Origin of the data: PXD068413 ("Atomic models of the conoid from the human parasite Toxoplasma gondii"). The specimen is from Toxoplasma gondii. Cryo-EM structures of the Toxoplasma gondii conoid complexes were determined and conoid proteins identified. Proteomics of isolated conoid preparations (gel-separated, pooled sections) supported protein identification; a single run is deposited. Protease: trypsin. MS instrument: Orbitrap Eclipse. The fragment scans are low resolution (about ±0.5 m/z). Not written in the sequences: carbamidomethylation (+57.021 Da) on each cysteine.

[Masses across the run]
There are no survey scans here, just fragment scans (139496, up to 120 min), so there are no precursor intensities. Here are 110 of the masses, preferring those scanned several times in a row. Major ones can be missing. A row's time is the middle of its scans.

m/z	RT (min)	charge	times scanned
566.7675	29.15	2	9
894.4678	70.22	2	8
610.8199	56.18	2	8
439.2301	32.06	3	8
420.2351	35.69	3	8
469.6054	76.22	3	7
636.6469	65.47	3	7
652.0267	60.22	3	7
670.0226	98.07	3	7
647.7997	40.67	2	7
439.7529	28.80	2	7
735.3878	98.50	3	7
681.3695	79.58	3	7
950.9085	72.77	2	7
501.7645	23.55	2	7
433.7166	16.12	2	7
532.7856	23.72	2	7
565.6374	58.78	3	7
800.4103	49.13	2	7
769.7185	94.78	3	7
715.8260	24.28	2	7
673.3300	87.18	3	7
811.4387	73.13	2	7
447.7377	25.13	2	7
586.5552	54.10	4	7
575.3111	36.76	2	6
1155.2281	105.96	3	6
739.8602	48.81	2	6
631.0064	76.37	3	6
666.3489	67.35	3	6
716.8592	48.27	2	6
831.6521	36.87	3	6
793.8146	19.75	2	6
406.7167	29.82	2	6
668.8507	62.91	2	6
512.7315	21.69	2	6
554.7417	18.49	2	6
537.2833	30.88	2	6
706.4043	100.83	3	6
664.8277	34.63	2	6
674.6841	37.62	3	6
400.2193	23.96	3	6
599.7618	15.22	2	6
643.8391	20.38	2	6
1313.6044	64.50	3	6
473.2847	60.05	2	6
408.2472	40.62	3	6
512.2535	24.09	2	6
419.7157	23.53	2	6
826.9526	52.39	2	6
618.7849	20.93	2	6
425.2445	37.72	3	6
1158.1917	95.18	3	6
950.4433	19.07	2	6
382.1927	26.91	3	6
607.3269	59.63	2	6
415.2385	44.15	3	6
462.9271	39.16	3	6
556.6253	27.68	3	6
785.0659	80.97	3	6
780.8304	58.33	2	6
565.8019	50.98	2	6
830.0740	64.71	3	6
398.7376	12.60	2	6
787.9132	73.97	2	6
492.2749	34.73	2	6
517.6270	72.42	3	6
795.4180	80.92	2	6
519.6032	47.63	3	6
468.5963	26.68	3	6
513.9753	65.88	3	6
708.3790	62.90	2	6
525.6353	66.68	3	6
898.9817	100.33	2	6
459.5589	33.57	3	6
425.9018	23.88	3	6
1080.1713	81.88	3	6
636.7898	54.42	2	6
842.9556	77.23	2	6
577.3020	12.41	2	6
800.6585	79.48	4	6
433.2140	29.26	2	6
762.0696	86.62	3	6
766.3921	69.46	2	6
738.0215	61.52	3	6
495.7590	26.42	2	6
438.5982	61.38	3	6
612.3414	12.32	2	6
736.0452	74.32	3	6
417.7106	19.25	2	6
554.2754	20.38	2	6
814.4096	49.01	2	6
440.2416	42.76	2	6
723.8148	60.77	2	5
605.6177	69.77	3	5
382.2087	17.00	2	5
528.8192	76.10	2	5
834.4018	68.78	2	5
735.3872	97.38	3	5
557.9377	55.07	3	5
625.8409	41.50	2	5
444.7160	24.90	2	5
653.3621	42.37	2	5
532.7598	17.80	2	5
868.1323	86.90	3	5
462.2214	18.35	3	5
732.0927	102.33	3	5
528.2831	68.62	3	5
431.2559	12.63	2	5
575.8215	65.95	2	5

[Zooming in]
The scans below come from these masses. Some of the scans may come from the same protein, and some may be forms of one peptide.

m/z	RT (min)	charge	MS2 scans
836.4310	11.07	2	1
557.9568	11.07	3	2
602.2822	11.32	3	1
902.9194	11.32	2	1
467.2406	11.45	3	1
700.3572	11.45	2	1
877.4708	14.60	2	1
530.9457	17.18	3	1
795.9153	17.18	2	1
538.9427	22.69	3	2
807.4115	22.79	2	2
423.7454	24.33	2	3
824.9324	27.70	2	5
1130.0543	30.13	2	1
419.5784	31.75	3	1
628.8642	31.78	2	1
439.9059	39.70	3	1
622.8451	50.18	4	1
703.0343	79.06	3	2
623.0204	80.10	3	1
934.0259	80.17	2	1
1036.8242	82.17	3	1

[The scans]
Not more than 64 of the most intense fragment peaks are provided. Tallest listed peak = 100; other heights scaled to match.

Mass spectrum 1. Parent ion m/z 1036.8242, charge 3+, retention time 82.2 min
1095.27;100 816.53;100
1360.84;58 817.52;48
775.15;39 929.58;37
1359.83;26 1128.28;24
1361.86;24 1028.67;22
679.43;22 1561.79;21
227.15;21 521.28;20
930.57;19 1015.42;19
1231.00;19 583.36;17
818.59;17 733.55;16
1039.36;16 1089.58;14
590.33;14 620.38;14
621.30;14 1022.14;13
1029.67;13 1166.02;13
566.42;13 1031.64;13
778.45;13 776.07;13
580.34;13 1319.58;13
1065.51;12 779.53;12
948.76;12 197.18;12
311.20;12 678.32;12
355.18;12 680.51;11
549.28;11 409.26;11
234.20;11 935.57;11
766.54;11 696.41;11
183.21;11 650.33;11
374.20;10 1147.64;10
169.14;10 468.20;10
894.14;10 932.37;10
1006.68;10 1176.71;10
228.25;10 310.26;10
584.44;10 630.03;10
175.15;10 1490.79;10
Top candidate: GEPITIM[Oxidation]HDFTSGSAPEFM[Oxidation]VLPEQIDSK - high, 90%
Peak identities:
m/z 169.14: b2-H2O+
m/z 175.15: y3++
m/z 234.20: y2+
m/z 590.33: y5+
m/z 630.03: b11++
m/z 775.15: y13++
m/z 816.53: y7+
m/z 817.52: y7+ isotope
m/z 894.14: b17++
m/z 929.58: y8+
m/z 930.57: y8+ isotope
m/z 1028.67: y9+
m/z 1029.67: y9+ isotope

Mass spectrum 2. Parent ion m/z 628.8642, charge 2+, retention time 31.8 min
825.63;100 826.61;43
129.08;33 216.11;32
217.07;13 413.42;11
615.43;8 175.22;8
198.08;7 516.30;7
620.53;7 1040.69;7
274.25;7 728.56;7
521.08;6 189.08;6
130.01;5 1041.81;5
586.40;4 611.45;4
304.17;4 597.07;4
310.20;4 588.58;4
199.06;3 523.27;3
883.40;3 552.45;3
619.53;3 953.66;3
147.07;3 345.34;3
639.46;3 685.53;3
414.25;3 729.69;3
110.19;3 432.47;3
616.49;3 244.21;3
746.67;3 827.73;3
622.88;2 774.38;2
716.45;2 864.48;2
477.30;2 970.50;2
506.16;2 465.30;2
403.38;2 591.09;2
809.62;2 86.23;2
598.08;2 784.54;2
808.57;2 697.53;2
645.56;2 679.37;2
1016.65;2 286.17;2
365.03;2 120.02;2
Top candidate: SESKPLVLEVR - very high, 99%
Peak identities:
m/z 86.23: immonium L/I
m/z 175.22: y1+
m/z 189.08: a2+
m/z 274.25: y2+
m/z 286.17: b3-H2O+
m/z 304.17: b3+
m/z 403.38: y3+
m/z 413.42: y7++
m/z 516.30: y4+
m/z 615.43: y5+
m/z 616.49: y5+ isotope
m/z 728.56: y6+
m/z 729.69: y6+ isotope
m/z 808.57: y7-NH3+
m/z 825.63: y7+
m/z 826.61: y7+ isotope
m/z 953.66: y8+
m/z 1040.69: y9+
m/z 1041.81: y9+ isotope

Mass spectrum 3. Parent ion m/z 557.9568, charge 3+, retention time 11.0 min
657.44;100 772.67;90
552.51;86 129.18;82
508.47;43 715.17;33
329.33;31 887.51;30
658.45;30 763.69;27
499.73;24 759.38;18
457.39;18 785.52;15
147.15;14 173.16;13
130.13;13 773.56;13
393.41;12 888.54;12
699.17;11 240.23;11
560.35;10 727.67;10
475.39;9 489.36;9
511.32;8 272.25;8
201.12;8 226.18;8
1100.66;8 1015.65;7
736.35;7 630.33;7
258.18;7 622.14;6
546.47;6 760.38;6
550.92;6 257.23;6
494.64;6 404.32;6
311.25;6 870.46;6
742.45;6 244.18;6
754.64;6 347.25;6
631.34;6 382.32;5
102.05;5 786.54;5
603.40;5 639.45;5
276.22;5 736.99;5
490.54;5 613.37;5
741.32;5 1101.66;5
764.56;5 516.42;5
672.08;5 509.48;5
Top candidate: KDGEEAEKKPAAAAEK - very high, 99%
Peak identities:
m/z 129.18: y1-H2O+
m/z 147.15: y1+
m/z 226.18: b2-H2O+
m/z 244.18: b2+
m/z 258.18: y2-H2O+
m/z 276.22: y2+
m/z 329.33: y7++
m/z 347.25: y3+
m/z 393.41: y8++
m/z 457.39: y9++
m/z 489.36: y5+
m/z 508.47: b9++
m/z 560.35: y6+
m/z 622.14: y12++
m/z 630.33: b6+
m/z 639.45: y7-H2O+
m/z 657.44: y7+
m/z 658.45: y7+ isotope
m/z 699.17: b14++
m/z 715.17: y14++
m/z 741.32: b7-H2O+
m/z 759.38: b7+
m/z 760.38: b7+ isotope
m/z 763.69: b15++ or y15-H2O++
m/z 772.67: y15++
m/z 785.52: y8+
m/z 786.54: y8+ isotope
m/z 870.46: b8-NH3+
m/z 887.51: b8+
m/z 888.54: b8+ isotope
m/z 1015.65: b9+

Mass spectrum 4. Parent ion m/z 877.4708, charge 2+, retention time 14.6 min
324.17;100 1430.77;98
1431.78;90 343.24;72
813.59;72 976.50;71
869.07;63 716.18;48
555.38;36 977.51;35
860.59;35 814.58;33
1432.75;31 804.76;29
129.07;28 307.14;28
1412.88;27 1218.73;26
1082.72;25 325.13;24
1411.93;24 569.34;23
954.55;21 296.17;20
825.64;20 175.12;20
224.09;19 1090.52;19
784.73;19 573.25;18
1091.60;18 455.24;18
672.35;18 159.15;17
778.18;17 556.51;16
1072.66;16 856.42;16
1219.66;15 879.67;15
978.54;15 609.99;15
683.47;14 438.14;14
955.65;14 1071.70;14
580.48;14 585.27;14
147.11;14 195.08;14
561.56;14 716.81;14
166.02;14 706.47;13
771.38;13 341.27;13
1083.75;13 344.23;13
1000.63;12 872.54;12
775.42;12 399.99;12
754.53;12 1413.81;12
Top candidate: KAEEDVKEAAKPDPVK - very high, 99%
Peak identities:
m/z 129.07: y1-H2O+
m/z 147.11: y1+
m/z 343.24: y3+
m/z 555.38: y5+
m/z 556.51: y5+ isotope
m/z 573.25: b5+
m/z 672.35: b6+
m/z 683.47: y6+
m/z 706.47: b13++
m/z 754.53: y7+
m/z 778.18: y14++
m/z 804.76: b15++ or y15-H2O++
m/z 813.59: y15++
m/z 825.64: y8+
m/z 954.55: y9+
m/z 955.65: y9+ isotope
m/z 1000.63: b9+
m/z 1071.70: b10+
m/z 1082.72: y10+
m/z 1083.75: y10+ isotope
m/z 1411.93: b13+

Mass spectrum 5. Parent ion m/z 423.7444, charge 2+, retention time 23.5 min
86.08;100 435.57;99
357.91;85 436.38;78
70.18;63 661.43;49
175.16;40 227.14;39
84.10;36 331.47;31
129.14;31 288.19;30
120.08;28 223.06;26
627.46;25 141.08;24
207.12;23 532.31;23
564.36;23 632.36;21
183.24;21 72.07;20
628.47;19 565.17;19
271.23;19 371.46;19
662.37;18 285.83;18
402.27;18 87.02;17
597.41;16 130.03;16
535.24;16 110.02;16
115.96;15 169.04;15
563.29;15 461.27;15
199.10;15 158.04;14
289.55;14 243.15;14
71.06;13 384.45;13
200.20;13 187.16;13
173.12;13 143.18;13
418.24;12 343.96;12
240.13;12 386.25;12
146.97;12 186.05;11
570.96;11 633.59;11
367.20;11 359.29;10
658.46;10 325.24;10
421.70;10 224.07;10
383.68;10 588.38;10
Top candidate: unassigned

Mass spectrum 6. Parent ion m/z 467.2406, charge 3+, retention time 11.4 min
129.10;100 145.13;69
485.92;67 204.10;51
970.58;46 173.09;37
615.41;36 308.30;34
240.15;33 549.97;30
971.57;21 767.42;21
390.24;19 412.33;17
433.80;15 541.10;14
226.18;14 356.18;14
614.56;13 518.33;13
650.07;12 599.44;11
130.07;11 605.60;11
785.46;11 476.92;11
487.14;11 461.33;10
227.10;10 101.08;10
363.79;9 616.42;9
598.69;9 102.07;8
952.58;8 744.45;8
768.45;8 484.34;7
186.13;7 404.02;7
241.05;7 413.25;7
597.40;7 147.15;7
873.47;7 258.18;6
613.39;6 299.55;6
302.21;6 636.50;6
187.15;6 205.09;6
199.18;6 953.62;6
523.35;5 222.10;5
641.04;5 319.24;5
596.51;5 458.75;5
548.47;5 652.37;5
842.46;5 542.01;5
Top candidate: TAEKPEEPKADGK - very high, 99%
Peak identities:
m/z 129.10: y1-H2O+
m/z 145.13: a2+
m/z 147.15: y1+
m/z 173.09: b2+
m/z 186.13: y2-H2O+
m/z 204.10: y2+
m/z 308.30: y6++
m/z 319.24: y3+
m/z 363.79: y7-H2O++
m/z 390.24: y4+
m/z 412.33: b4-H2O+
m/z 461.33: parent-H2O+++
m/z 476.92: y9-H2O++
m/z 485.92: y9++
m/z 518.33: y5+
m/z 549.97: y10++
m/z 597.40: y6-H2O+
m/z 598.69: b11++
m/z 614.56: y11++
m/z 615.41: y6+
m/z 616.42: y6+ isotope
m/z 650.07: y12++
m/z 744.45: y7+
m/z 767.42: b7-H2O+
m/z 768.45: b7-H2O+ isotope
m/z 785.46: b7+
m/z 873.47: y8+
m/z 970.58: y9+
m/z 971.57: y9+ isotope

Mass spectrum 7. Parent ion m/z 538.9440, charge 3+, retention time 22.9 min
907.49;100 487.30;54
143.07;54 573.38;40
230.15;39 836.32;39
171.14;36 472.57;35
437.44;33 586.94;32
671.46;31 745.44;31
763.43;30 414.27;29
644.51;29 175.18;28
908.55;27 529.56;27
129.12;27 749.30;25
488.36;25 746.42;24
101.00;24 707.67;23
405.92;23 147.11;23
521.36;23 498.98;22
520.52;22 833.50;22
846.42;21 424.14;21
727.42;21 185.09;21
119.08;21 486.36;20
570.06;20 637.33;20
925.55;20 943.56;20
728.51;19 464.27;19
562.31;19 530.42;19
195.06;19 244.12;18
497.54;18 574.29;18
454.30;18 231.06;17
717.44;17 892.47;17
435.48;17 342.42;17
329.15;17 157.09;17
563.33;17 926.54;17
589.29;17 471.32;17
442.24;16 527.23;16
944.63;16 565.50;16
Top candidate: TQPSSGIPTTASGGGPAK selected as M+1 - very high, 99%
Peak identities:
m/z 129.12: y1-H2O+
m/z 147.11: y1+
m/z 230.15: b2+
m/z 414.27: b4+
m/z 435.48: b9++
m/z 472.57: y11++
m/z 486.36: y6+
m/z 521.36: b11++
m/z 573.38: y7+
m/z 574.29: y7+ isotope
m/z 644.51: y15++ or y8+
m/z 671.46: b7+
m/z 745.44: y9+
m/z 846.42: y10+
m/z 943.56: y11+

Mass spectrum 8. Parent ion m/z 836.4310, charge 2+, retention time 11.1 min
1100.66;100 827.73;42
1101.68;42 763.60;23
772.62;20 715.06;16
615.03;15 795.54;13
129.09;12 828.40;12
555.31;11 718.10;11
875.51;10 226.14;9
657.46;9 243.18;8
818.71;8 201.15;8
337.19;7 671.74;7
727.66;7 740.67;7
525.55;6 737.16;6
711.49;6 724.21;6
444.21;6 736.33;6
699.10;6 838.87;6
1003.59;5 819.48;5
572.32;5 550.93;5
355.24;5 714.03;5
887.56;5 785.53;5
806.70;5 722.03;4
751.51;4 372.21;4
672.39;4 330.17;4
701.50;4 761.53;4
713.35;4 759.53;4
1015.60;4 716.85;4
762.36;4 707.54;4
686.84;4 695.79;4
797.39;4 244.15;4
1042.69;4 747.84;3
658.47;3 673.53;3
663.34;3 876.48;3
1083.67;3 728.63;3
Same neutral mass as scan 3, in a different charge state and at about the same time. Shared peaks include scan 3's b8+, b9+, y7+, y8+, y14++ and y15++.
Top candidate: KDGEEAEKKPAAAAEK - very high, 99%
Peak identities:
m/z 129.09: y1-H2O+
m/z 226.14: b2-H2O+
m/z 330.17: y3-NH3+
m/z 657.46: y7+
m/z 658.47: y7+ isotope
m/z 715.06: y14++
m/z 763.60: b15++ or y15-H2O++
m/z 772.62: y15++
m/z 785.53: y8+
m/z 827.73: parent-H2O++
m/z 828.40: parent-NH3++
m/z 887.56: b8+
m/z 1015.60: b9+
m/z 1042.69: y10+

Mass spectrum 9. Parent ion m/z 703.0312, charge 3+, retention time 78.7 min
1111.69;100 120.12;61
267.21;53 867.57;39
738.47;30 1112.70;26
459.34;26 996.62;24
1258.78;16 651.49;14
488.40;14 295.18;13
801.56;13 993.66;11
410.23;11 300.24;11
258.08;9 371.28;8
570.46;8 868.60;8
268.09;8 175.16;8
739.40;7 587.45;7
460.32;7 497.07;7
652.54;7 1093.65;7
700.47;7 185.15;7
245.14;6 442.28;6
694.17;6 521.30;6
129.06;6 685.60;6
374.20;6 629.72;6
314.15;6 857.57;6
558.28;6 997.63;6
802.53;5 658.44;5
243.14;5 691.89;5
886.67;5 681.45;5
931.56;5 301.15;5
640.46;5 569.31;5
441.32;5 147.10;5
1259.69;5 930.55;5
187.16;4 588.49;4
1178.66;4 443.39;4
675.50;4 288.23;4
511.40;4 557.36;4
Top candidate: AGELVSAAASATFETLQPSQK selected as M+1 - very high, 99%
Peak identities:
m/z 120.12: immonium F
m/z 129.06: b2+
m/z 147.10: y1+
m/z 258.08: b3+
m/z 371.28: b4+
m/z 441.32: y4-H2O+
m/z 459.34: y4+
m/z 460.32: y4+ isotope
m/z 557.36: b6+
m/z 569.31: y5-H2O+
m/z 570.46: y5-NH3+
m/z 587.45: y5+
m/z 681.45: b8-H2O+
m/z 700.47: y6+
m/z 801.56: y7+
m/z 802.53: y7+ isotope
m/z 857.57: b10+
m/z 930.55: y8+
m/z 1178.66: y10+

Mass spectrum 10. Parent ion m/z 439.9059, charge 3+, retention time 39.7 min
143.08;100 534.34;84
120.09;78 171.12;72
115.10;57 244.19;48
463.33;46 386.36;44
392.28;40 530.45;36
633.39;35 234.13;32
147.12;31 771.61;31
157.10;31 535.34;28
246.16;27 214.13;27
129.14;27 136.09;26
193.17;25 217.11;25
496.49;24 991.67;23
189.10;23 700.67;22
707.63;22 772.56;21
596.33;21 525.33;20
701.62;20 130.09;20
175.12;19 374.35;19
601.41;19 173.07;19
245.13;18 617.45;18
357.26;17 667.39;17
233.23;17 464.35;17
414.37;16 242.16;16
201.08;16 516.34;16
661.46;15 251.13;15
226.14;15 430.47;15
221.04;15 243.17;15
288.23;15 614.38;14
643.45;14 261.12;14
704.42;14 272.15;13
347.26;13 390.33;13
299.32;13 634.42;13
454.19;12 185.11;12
Top candidate: AATGLEAAVAAGTSK - very high, 99%
Peak identities:
m/z 115.10: a2+
m/z 129.14: y1-H2O+
m/z 143.08: b2+
m/z 147.12: y1+
m/z 217.11: y2-NH3+
m/z 226.14: b3-H2O+
m/z 234.13: y2+
m/z 244.19: b3+
m/z 392.28: y4+
m/z 414.37: b5+
m/z 463.33: y5+
m/z 464.35: y5+ isotope
m/z 516.34: y6-H2O+
m/z 525.33: b6-H2O+
m/z 534.34: y6+
m/z 535.34: y6+ isotope
m/z 596.33: b7-H2O+
m/z 614.38: b7+
m/z 633.39: y7+
m/z 634.42: y7+ isotope
m/z 667.39: b8-H2O+
m/z 704.42: y8+

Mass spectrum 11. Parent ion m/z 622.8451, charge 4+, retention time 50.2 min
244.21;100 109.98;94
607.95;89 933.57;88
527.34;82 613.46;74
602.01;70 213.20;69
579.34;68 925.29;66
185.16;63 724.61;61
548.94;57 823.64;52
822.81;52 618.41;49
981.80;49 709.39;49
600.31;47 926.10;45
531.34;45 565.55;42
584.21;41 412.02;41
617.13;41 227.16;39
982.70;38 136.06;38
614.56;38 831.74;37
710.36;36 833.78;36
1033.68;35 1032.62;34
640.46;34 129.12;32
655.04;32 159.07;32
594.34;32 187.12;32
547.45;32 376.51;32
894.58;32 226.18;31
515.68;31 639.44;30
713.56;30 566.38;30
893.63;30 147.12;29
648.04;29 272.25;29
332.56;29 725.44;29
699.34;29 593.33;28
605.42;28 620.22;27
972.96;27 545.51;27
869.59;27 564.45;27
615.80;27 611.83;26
Top candidate: RLEQHSAILHHPGSVWIPSVPK - very high, 99%
Peak identities:
m/z 109.98: immonium H
m/z 129.12: a1+ or y1-H2O+
m/z 147.12: y1+
m/z 159.07: immonium W
m/z 226.18: y2-H2O+
m/z 244.21: y2+
m/z 527.34: y5+ or b4+
m/z 584.21: y11++
m/z 593.33: b10++
m/z 618.41: parent-H2O++++
m/z 640.46: y6+
m/z 655.04: y18+++ or b17+++
m/z 869.59: y16++
m/z 925.29: b16++
m/z 981.80: y18++ or b17++

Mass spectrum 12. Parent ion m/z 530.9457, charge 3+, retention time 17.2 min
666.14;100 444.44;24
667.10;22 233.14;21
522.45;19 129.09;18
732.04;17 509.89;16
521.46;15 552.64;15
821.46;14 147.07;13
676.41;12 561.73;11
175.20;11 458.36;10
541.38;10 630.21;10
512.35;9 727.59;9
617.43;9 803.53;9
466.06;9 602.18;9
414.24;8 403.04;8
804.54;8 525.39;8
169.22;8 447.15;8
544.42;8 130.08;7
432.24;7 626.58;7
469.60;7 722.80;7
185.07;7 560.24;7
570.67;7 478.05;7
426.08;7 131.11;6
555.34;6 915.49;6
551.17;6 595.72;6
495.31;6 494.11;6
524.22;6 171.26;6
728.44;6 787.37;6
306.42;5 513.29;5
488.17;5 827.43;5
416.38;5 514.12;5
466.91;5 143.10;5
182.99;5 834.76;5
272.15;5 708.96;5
Top candidate: KDDVTVEKTEEAVK - high, 90%
Peak identities:
m/z 129.09: y1-H2O+
m/z 147.07: y1+
m/z 403.04: y7++
m/z 458.36: b4+ or b8++
m/z 541.38: b5-H2O+
m/z 676.41: y6+
m/z 732.04: y13++
m/z 787.37: b7+
m/z 915.49: b8+

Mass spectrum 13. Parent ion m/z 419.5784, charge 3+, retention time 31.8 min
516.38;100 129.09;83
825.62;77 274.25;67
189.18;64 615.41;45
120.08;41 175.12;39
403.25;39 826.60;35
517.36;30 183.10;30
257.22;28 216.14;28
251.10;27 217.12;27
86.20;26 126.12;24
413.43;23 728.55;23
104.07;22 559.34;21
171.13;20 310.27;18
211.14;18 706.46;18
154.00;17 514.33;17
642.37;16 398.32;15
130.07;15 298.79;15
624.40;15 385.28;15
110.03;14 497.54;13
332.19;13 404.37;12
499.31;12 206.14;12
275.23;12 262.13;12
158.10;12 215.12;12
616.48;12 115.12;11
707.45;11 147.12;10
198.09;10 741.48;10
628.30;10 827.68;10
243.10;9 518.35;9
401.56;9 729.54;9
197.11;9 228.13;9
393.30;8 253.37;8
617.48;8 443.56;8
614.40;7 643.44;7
Same neutral mass as scan 2, at another charge and at about the same time. The peaks in common include scan 2's y1+, y2+, y3+, y4+, y5+, y6+, y7+ and y7++.
Top candidate: SESKPLVLEVR - very high, 99%
Peak identities:
m/z 86.20: immonium L/I
m/z 158.10: y1-NH3+
m/z 175.12: y1+
m/z 189.18: a2+
m/z 257.22: y2-NH3+
m/z 274.25: y2+
m/z 385.28: y3-H2O+
m/z 403.25: y3+
m/z 404.37: y3+ isotope
m/z 413.43: y7++
m/z 499.31: y4-NH3+
m/z 516.38: y4+
m/z 517.36: y4+ isotope
m/z 614.40: a6+
m/z 615.41: y5+
m/z 616.48: y5+ isotope
m/z 624.40: b6-H2O+
m/z 642.37: b6+
m/z 643.44: b6+ isotope
m/z 728.55: y6+
m/z 729.54: y6+ isotope
m/z 741.48: b7+
m/z 825.62: y7+
m/z 826.60: y7+ isotope

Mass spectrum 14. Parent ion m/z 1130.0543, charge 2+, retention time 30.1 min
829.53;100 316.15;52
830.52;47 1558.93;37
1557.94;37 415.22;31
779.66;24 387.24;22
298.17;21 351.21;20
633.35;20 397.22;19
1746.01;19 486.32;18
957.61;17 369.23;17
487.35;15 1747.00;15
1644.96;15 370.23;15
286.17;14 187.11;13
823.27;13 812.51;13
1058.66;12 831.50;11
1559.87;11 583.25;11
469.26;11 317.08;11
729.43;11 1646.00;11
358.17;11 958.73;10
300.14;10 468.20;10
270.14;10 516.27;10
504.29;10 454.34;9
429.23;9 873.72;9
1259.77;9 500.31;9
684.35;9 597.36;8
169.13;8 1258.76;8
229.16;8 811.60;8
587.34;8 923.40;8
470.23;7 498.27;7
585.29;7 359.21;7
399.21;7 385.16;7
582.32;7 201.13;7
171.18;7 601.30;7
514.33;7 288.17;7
Top candidate: EGEVVTSPSDEATKPVEQQTK - very high, 99%
Peak identities:
m/z 169.13: b2-H2O+
m/z 187.11: b2+
m/z 288.17: a3+
m/z 298.17: b3-H2O+
m/z 316.15: b3+
m/z 387.24: a4+
m/z 397.22: b4-H2O+
m/z 415.22: b4+
m/z 486.32: a5+ or y4-H2O+
m/z 504.29: y4+
m/z 514.33: b5+
m/z 587.34: a6+
m/z 597.36: b6-H2O+
m/z 633.35: y5+
m/z 684.35: b7-H2O+
m/z 779.66: y14++
m/z 811.60: y7-H2O+
m/z 812.51: y7-NH3+
m/z 823.27: y15++
m/z 829.53: y7+
m/z 830.52: y7+ isotope
m/z 873.72: y16++
m/z 957.61: y8+
m/z 958.73: y8+ isotope
m/z 1058.66: y9+
m/z 1258.76: y11+
m/z 1557.94: y14+
m/z 1558.93: y14+ isotope
m/z 1644.96: y15+
m/z 1646.00: y15+ isotope
m/z 1746.01: y16+
m/z 1747.00: y16+ isotope

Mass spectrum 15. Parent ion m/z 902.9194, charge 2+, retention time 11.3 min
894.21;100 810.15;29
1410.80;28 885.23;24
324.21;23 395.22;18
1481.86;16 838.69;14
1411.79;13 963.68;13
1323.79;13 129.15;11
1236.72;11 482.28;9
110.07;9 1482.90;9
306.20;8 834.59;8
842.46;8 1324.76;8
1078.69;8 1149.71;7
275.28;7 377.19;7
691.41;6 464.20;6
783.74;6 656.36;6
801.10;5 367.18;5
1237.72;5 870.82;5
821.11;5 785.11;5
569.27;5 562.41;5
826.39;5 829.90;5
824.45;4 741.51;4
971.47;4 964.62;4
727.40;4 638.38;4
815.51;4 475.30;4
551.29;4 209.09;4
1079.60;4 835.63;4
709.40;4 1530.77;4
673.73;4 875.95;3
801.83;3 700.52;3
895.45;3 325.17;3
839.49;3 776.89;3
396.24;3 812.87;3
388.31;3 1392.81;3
Top candidate: EGHASSSADEGSQSSLKK - very high, 99%
Peak identities:
m/z 110.07: immonium H
m/z 129.15: y1-H2O+
m/z 275.28: y2+
m/z 306.20: b3-H2O+
m/z 324.21: b3+
m/z 377.19: b4-H2O+
m/z 388.31: y3+
m/z 395.22: b4+
m/z 396.24: b4+ isotope
m/z 464.20: b5-H2O+
m/z 475.30: y4+
m/z 482.28: b5+
m/z 551.29: b6-H2O+
m/z 562.41: y5+
m/z 569.27: b6+
m/z 638.38: b7-H2O+
m/z 656.36: b7+
m/z 709.40: b8-H2O+
m/z 727.40: b8+
m/z 741.51: y15++
m/z 810.15: y16++
m/z 824.45: b9-H2O+
m/z 834.59: y8+
m/z 835.63: y8+ isotope
m/z 838.69: y17++
m/z 842.46: b9+
m/z 894.21: parent-H2O++
m/z 963.68: y9+
m/z 964.62: y9+ isotope
m/z 971.47: b10+
m/z 1078.69: y10+
m/z 1079.60: y10+ isotope
m/z 1149.71: y11+
m/z 1236.72: y12+
m/z 1237.72: y12+ isotope
m/z 1323.79: y13+
m/z 1324.76: y13+ isotope
m/z 1392.81: y14-H2O+
m/z 1410.80: y14+
m/z 1411.79: y14+ isotope
m/z 1481.86: y15+
m/z 1482.90: y15+ isotope
m/z 1530.77: b16+

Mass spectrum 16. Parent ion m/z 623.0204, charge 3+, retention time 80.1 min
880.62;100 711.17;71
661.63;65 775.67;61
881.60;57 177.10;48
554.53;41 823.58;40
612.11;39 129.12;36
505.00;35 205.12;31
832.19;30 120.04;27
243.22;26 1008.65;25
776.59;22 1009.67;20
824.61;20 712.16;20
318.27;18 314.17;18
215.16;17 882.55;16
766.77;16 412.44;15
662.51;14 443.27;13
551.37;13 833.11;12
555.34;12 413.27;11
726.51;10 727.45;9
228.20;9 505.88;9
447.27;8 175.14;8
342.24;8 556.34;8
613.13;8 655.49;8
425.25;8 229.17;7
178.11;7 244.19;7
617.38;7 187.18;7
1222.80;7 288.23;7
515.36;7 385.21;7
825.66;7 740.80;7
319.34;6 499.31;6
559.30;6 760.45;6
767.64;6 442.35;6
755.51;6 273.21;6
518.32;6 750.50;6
Top candidate: GFLEVVDVKGPPNLNIR - very high, 99%
Peak identities:
m/z 120.04: immonium F
m/z 175.14: y1+
m/z 177.10: a2+
m/z 187.18: b2-H2O+
m/z 205.12: b2+
m/z 288.23: y2+
m/z 318.27: b3+
m/z 385.21: y3-NH3+
m/z 412.44: y7++
m/z 447.27: b4+
m/z 505.00: y9++
m/z 515.36: y4+
m/z 554.53: y10++
m/z 612.11: y11++
m/z 661.63: y12++
m/z 711.17: y13++
m/z 726.51: y6+
m/z 760.45: b7+
m/z 775.67: y14++
m/z 823.58: y7+
m/z 824.61: y7+ isotope
m/z 832.19: y15++
m/z 880.62: y8+
m/z 881.60: y8+ isotope
m/z 1008.65: y9+
m/z 1009.67: y9+ isotope
m/z 1222.80: y11+

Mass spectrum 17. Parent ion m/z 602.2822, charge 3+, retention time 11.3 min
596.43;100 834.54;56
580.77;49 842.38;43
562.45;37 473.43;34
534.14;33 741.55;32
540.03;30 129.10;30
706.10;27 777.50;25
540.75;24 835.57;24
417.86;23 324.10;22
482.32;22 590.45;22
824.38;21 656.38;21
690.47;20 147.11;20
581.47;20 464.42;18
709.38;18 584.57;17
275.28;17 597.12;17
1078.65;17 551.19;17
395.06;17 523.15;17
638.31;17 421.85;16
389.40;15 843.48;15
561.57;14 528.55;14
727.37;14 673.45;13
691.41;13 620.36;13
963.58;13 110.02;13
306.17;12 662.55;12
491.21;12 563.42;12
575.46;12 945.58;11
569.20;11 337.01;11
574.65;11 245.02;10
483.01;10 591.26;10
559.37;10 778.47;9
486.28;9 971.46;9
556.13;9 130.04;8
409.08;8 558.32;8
The same neutral mass as scan 15, at another charge and at about the same time. Recurring here: that scan's b9+, b10+, y2+, y5+, y8+, y9+, y10+ and y15++.
Top candidate: EGHASSSADEGSQSSLKK - very high, 99%
Peak identities:
m/z 110.02: immonium H
m/z 147.11: y1+
m/z 275.28: y2+
m/z 306.17: b3-H2O+
m/z 324.10: b3+
m/z 389.40: y7++
m/z 417.86: y8++
m/z 421.85: b9++
m/z 482.32: b5+ or y9++
m/z 486.28: b10++
m/z 540.03: y10++
m/z 558.32: b12++
m/z 562.45: y5+
m/z 563.42: y5+ isotope
m/z 569.20: b6+
m/z 575.46: y11++
m/z 596.43: parent-H2O+++
m/z 638.31: b7-H2O+
m/z 656.38: b7+
m/z 662.55: y13++
m/z 673.45: y6-NH3+
m/z 690.47: y6+
m/z 706.10: y14++
m/z 709.38: b15++ or b8-H2O+
m/z 727.37: b8+
m/z 741.55: y15++
m/z 777.50: y7+
m/z 778.47: y7+ isotope
m/z 824.38: b9-H2O+
m/z 834.54: y8+
m/z 835.57: y8+ isotope
m/z 842.38: b9+
m/z 843.48: b9+ isotope
m/z 945.58: y9-H2O+
m/z 963.58: y9+
m/z 971.46: b10+
m/z 1078.65: y10+

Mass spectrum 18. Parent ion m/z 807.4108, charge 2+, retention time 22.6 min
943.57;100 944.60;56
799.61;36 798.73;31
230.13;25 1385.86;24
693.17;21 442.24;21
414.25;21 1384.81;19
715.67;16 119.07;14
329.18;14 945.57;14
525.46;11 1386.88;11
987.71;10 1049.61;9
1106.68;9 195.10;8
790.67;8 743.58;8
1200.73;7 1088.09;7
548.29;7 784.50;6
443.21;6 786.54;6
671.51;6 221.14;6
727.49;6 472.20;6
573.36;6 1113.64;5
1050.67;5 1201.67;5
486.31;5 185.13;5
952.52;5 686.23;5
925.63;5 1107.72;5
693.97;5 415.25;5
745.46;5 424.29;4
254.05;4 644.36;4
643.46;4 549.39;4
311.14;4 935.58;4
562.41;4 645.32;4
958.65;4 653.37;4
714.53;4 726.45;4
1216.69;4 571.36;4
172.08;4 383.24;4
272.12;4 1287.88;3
Top candidate: TQPSSGIPTTASGGGPAK - very high, 99%
Peak identities:
m/z 230.13: b2+
m/z 414.25: b4+
m/z 415.25: b4+ isotope
m/z 486.31: y6+
m/z 573.36: y7+
m/z 643.46: a7+
m/z 644.36: y8+
m/z 653.37: b7-H2O+
m/z 671.51: b7+
m/z 693.17: y16++
m/z 727.49: y9-H2O+
m/z 745.46: y9+
m/z 798.73: parent-H2O++
m/z 925.63: y11-H2O+
m/z 943.57: y11+
m/z 944.60: y11+ isotope
m/z 952.52: b10-H2O+
m/z 1113.64: y13+
m/z 1200.73: y14+
m/z 1201.67: y14+ isotope
m/z 1384.81: y16+

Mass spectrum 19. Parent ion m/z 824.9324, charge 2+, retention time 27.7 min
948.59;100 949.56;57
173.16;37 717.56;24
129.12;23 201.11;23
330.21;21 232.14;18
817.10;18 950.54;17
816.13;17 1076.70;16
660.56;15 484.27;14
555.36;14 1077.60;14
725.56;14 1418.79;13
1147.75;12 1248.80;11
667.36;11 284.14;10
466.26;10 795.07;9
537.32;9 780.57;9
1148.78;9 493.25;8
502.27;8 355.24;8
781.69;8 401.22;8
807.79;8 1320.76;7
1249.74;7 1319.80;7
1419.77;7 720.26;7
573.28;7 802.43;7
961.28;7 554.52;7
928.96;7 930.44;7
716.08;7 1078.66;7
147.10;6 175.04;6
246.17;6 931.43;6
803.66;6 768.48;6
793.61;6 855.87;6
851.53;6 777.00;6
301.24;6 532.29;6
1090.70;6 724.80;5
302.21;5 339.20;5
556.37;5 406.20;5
Top candidate: SIEATAKPALSSSCVK - very high, 99%
Peak identities:
m/z 129.12: y1-H2O+
m/z 147.10: y1+
m/z 173.16: a2+
m/z 201.11: b2+
m/z 246.17: y2+
m/z 330.21: b3+
m/z 401.22: b4+
m/z 406.20: y3+
m/z 484.27: b5-H2O+
m/z 493.25: y4+
m/z 502.27: b5+
m/z 555.36: b6-H2O+
m/z 573.28: b6+
m/z 660.56: y13++
m/z 667.36: y6+
m/z 716.08: y14-H2O++
m/z 780.57: y7+
m/z 816.13: parent-H2O++
m/z 948.59: y9+
m/z 949.56: y9+ isotope
m/z 1076.70: y10+
m/z 1147.75: y11+
m/z 1148.78: y11+ isotope
m/z 1248.80: y12+
m/z 1249.74: y12+ isotope
m/z 1319.80: y13+
m/z 1320.76: y13+ isotope

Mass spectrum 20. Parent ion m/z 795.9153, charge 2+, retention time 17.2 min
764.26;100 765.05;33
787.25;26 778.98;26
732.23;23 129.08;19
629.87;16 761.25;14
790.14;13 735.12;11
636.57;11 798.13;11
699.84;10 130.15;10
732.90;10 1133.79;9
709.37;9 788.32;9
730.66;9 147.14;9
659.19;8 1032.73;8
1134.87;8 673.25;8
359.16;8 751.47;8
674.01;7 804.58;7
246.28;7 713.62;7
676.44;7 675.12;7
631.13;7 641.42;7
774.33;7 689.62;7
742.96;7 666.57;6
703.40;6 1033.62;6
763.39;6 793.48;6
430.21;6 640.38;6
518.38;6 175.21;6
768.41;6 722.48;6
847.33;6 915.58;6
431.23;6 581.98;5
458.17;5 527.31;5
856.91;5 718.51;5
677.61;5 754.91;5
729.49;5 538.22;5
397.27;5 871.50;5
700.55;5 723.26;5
Same neutral mass as scan 12, at another charge and at about the same time. Recurring here: scan 12's y1+, y6+ and y13++.
Top candidate: KDDVTVEKTEEAVK - very high, 99%
Peak identities:
m/z 129.08: y1-H2O+
m/z 147.14: y1+
m/z 246.28: y2+
m/z 359.16: b3+
m/z 430.21: a4+
m/z 640.38: b6-H2O+
m/z 641.42: b6-NH3+
m/z 676.44: y6+
m/z 732.23: y13++
m/z 804.58: y7+
m/z 1032.73: y9+
m/z 1033.62: y9+ isotope
m/z 1133.79: y10+
m/z 1134.87: y10+ isotope

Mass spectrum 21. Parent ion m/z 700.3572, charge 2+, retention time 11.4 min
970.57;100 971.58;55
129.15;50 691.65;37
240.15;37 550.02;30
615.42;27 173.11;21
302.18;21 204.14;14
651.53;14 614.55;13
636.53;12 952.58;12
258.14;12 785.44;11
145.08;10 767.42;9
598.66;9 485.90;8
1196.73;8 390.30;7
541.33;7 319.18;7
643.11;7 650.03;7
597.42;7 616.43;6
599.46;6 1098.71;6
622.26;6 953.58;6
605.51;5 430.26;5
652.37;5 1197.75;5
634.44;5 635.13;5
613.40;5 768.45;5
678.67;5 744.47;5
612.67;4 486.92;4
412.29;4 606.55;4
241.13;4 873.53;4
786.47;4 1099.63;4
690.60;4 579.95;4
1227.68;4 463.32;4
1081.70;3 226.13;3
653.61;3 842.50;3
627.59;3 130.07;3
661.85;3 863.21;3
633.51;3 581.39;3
The same neutral mass as scan 6, at another charge and at about the same time. Shared peaks include that scan's y6+, y7+, y8+, y9+, y9++, y10++, y11++ and y12++.
Top candidate: TAEKPEEPKADGK - very high, 99%
Peak identities:
m/z 129.15: y1-H2O+
m/z 145.08: a2+
m/z 173.11: b2+
m/z 204.14: y2+
m/z 302.18: b3+
m/z 319.18: y3+
m/z 390.30: y4+
m/z 412.29: b4-H2O+
m/z 430.26: b4+
m/z 485.90: y9++
m/z 550.02: y10++
m/z 597.42: y6-H2O+
m/z 614.55: y11++
m/z 615.42: y6+
m/z 616.43: y6+ isotope
m/z 650.03: y12++
m/z 691.65: parent-H2O++
m/z 744.47: y7+
m/z 767.42: b7-H2O+
m/z 785.44: b7+
m/z 786.47: b7+ isotope
m/z 873.53: y8+
m/z 952.58: y9-H2O+
m/z 970.57: y9+
m/z 971.58: y9+ isotope
m/z 1098.71: y10+
m/z 1099.63: y10+ isotope
m/z 1196.73: b11+
m/z 1197.75: b11+ isotope
m/z 1227.68: y11+

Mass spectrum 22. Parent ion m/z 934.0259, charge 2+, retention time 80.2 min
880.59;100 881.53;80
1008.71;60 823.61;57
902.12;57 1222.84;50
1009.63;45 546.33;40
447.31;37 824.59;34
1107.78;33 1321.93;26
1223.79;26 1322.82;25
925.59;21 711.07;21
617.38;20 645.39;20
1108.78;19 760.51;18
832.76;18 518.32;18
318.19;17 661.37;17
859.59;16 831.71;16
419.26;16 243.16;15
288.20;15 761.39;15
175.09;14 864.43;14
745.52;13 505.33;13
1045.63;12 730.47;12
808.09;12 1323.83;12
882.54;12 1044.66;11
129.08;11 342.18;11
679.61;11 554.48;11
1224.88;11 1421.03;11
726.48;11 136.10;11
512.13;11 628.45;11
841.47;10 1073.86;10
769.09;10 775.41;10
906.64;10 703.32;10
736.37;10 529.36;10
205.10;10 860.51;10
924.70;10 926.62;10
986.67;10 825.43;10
Same neutral mass as scan 16, in a different charge state and at about the same time. Recurring here: that scan's y2+, y6+, y7+, y8+, y9+, y10++, y11+ and y13++.
Top candidate: GFLEVVDVKGPPNLNIR - very high, 99%
Peak identities:
m/z 175.09: y1+
m/z 205.10: b2+
m/z 288.20: y2+
m/z 318.19: b3+
m/z 419.26: a4+
m/z 447.31: b4+
m/z 518.32: a5+
m/z 546.33: b5+
m/z 554.48: y10++
m/z 617.38: a6+
m/z 645.39: b6+
m/z 711.07: y13++
m/z 726.48: y6+
m/z 760.51: b7+
m/z 823.61: y7+
m/z 824.59: y7+ isotope
m/z 841.47: b8-H2O+
m/z 859.59: b8+
m/z 860.51: b8+ isotope
m/z 880.59: y8+
m/z 1008.71: y9+
m/z 1009.63: y9+ isotope
m/z 1044.66: b10+
m/z 1107.78: y10+
m/z 1108.78: y10+ isotope
m/z 1222.84: y11+
m/z 1223.79: y11+ isotope
m/z 1321.93: y12+
m/z 1322.82: y12+ isotope
m/z 1421.03: y13+

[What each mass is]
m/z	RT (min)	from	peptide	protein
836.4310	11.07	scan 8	KDGEEAEKKPAAAAEK	Uncharacterized protein (A0A7J6JU10)
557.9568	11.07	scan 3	KDGEEAEKKPAAAAEK	Uncharacterized protein (A0A7J6JU10)
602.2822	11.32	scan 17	EGHASSSADEGSQSSLKK	Uncharacterized protein (A0A7J6JU10)
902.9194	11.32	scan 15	EGHASSSADEGSQSSLKK	Uncharacterized protein (A0A7J6JU10)
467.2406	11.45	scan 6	TAEKPEEPKADGK	Uncharacterized protein (A0A7J6JU10)
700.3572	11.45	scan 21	TAEKPEEPKADGK	Uncharacterized protein (A0A7J6JU10)
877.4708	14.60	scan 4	KAEEDVKEAAKPDPVK	Uncharacterized protein (A0A7J6JU10)
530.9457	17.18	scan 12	KDDVTVEKTEEAVK	Uncharacterized protein (A0A7J6JU10)
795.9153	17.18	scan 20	KDDVTVEKTEEAVK	Uncharacterized protein (A0A7J6JU10)
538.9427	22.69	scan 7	TQPSSGIPTTASGGGPAK selected as M+1	Uncharacterized protein (A0A7J6JU10)
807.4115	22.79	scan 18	TQPSSGIPTTASGGGPAK	Uncharacterized protein (A0A7J6JU10)
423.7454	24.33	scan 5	unassigned	-
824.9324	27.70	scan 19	SIEATAKPALSSSCVK	Uncharacterized protein (A0A7J6JU10)
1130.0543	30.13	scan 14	EGEVVTSPSDEATKPVEQQTK	Uncharacterized protein (A0A7J6JU10)
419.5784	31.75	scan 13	SESKPLVLEVR	Uncharacterized protein (A0A7J6JU10)
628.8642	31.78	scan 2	SESKPLVLEVR	Uncharacterized protein (A0A7J6JU10)
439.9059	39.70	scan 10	AATGLEAAVAAGTSK	Uncharacterized protein (A0A7J6JU10)
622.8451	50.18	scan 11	RLEQHSAILHHPGSVWIPSVPK	Uncharacterized protein (A0A7J6JU10)
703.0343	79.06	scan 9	AGELVSAAASATFETLQPSQK selected as M+1	Uncharacterized protein (A0A7J6JU10)
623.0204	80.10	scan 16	GFLEVVDVKGPPNLNIR	Uncharacterized protein (A0A7J6JU10)
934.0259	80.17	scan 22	GFLEVVDVKGPPNLNIR	Uncharacterized protein (A0A7J6JU10)
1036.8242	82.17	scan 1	GEPITIM[Oxidation]HDFTSGSAPEFM[Oxidation]VLPEQIDSK	Uncharacterized protein (A0A7J6JU10)

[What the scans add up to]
- Scans 1, 2, 3, 4, 6, 7, 8, 9, 10, 11, 12, 13, 14, 15, 16, 17, 18, 19, 20, 21 and 22: 14 peptides of Uncharacterized protein (TGRH88_062610, A0A7J6JU10). These scans cover residues 42-69, 208-223, 467-516, 591-603, 625-658, 824-844, 859-876, 912-927, 941-968 and 1031-1052 of its 1283 residues.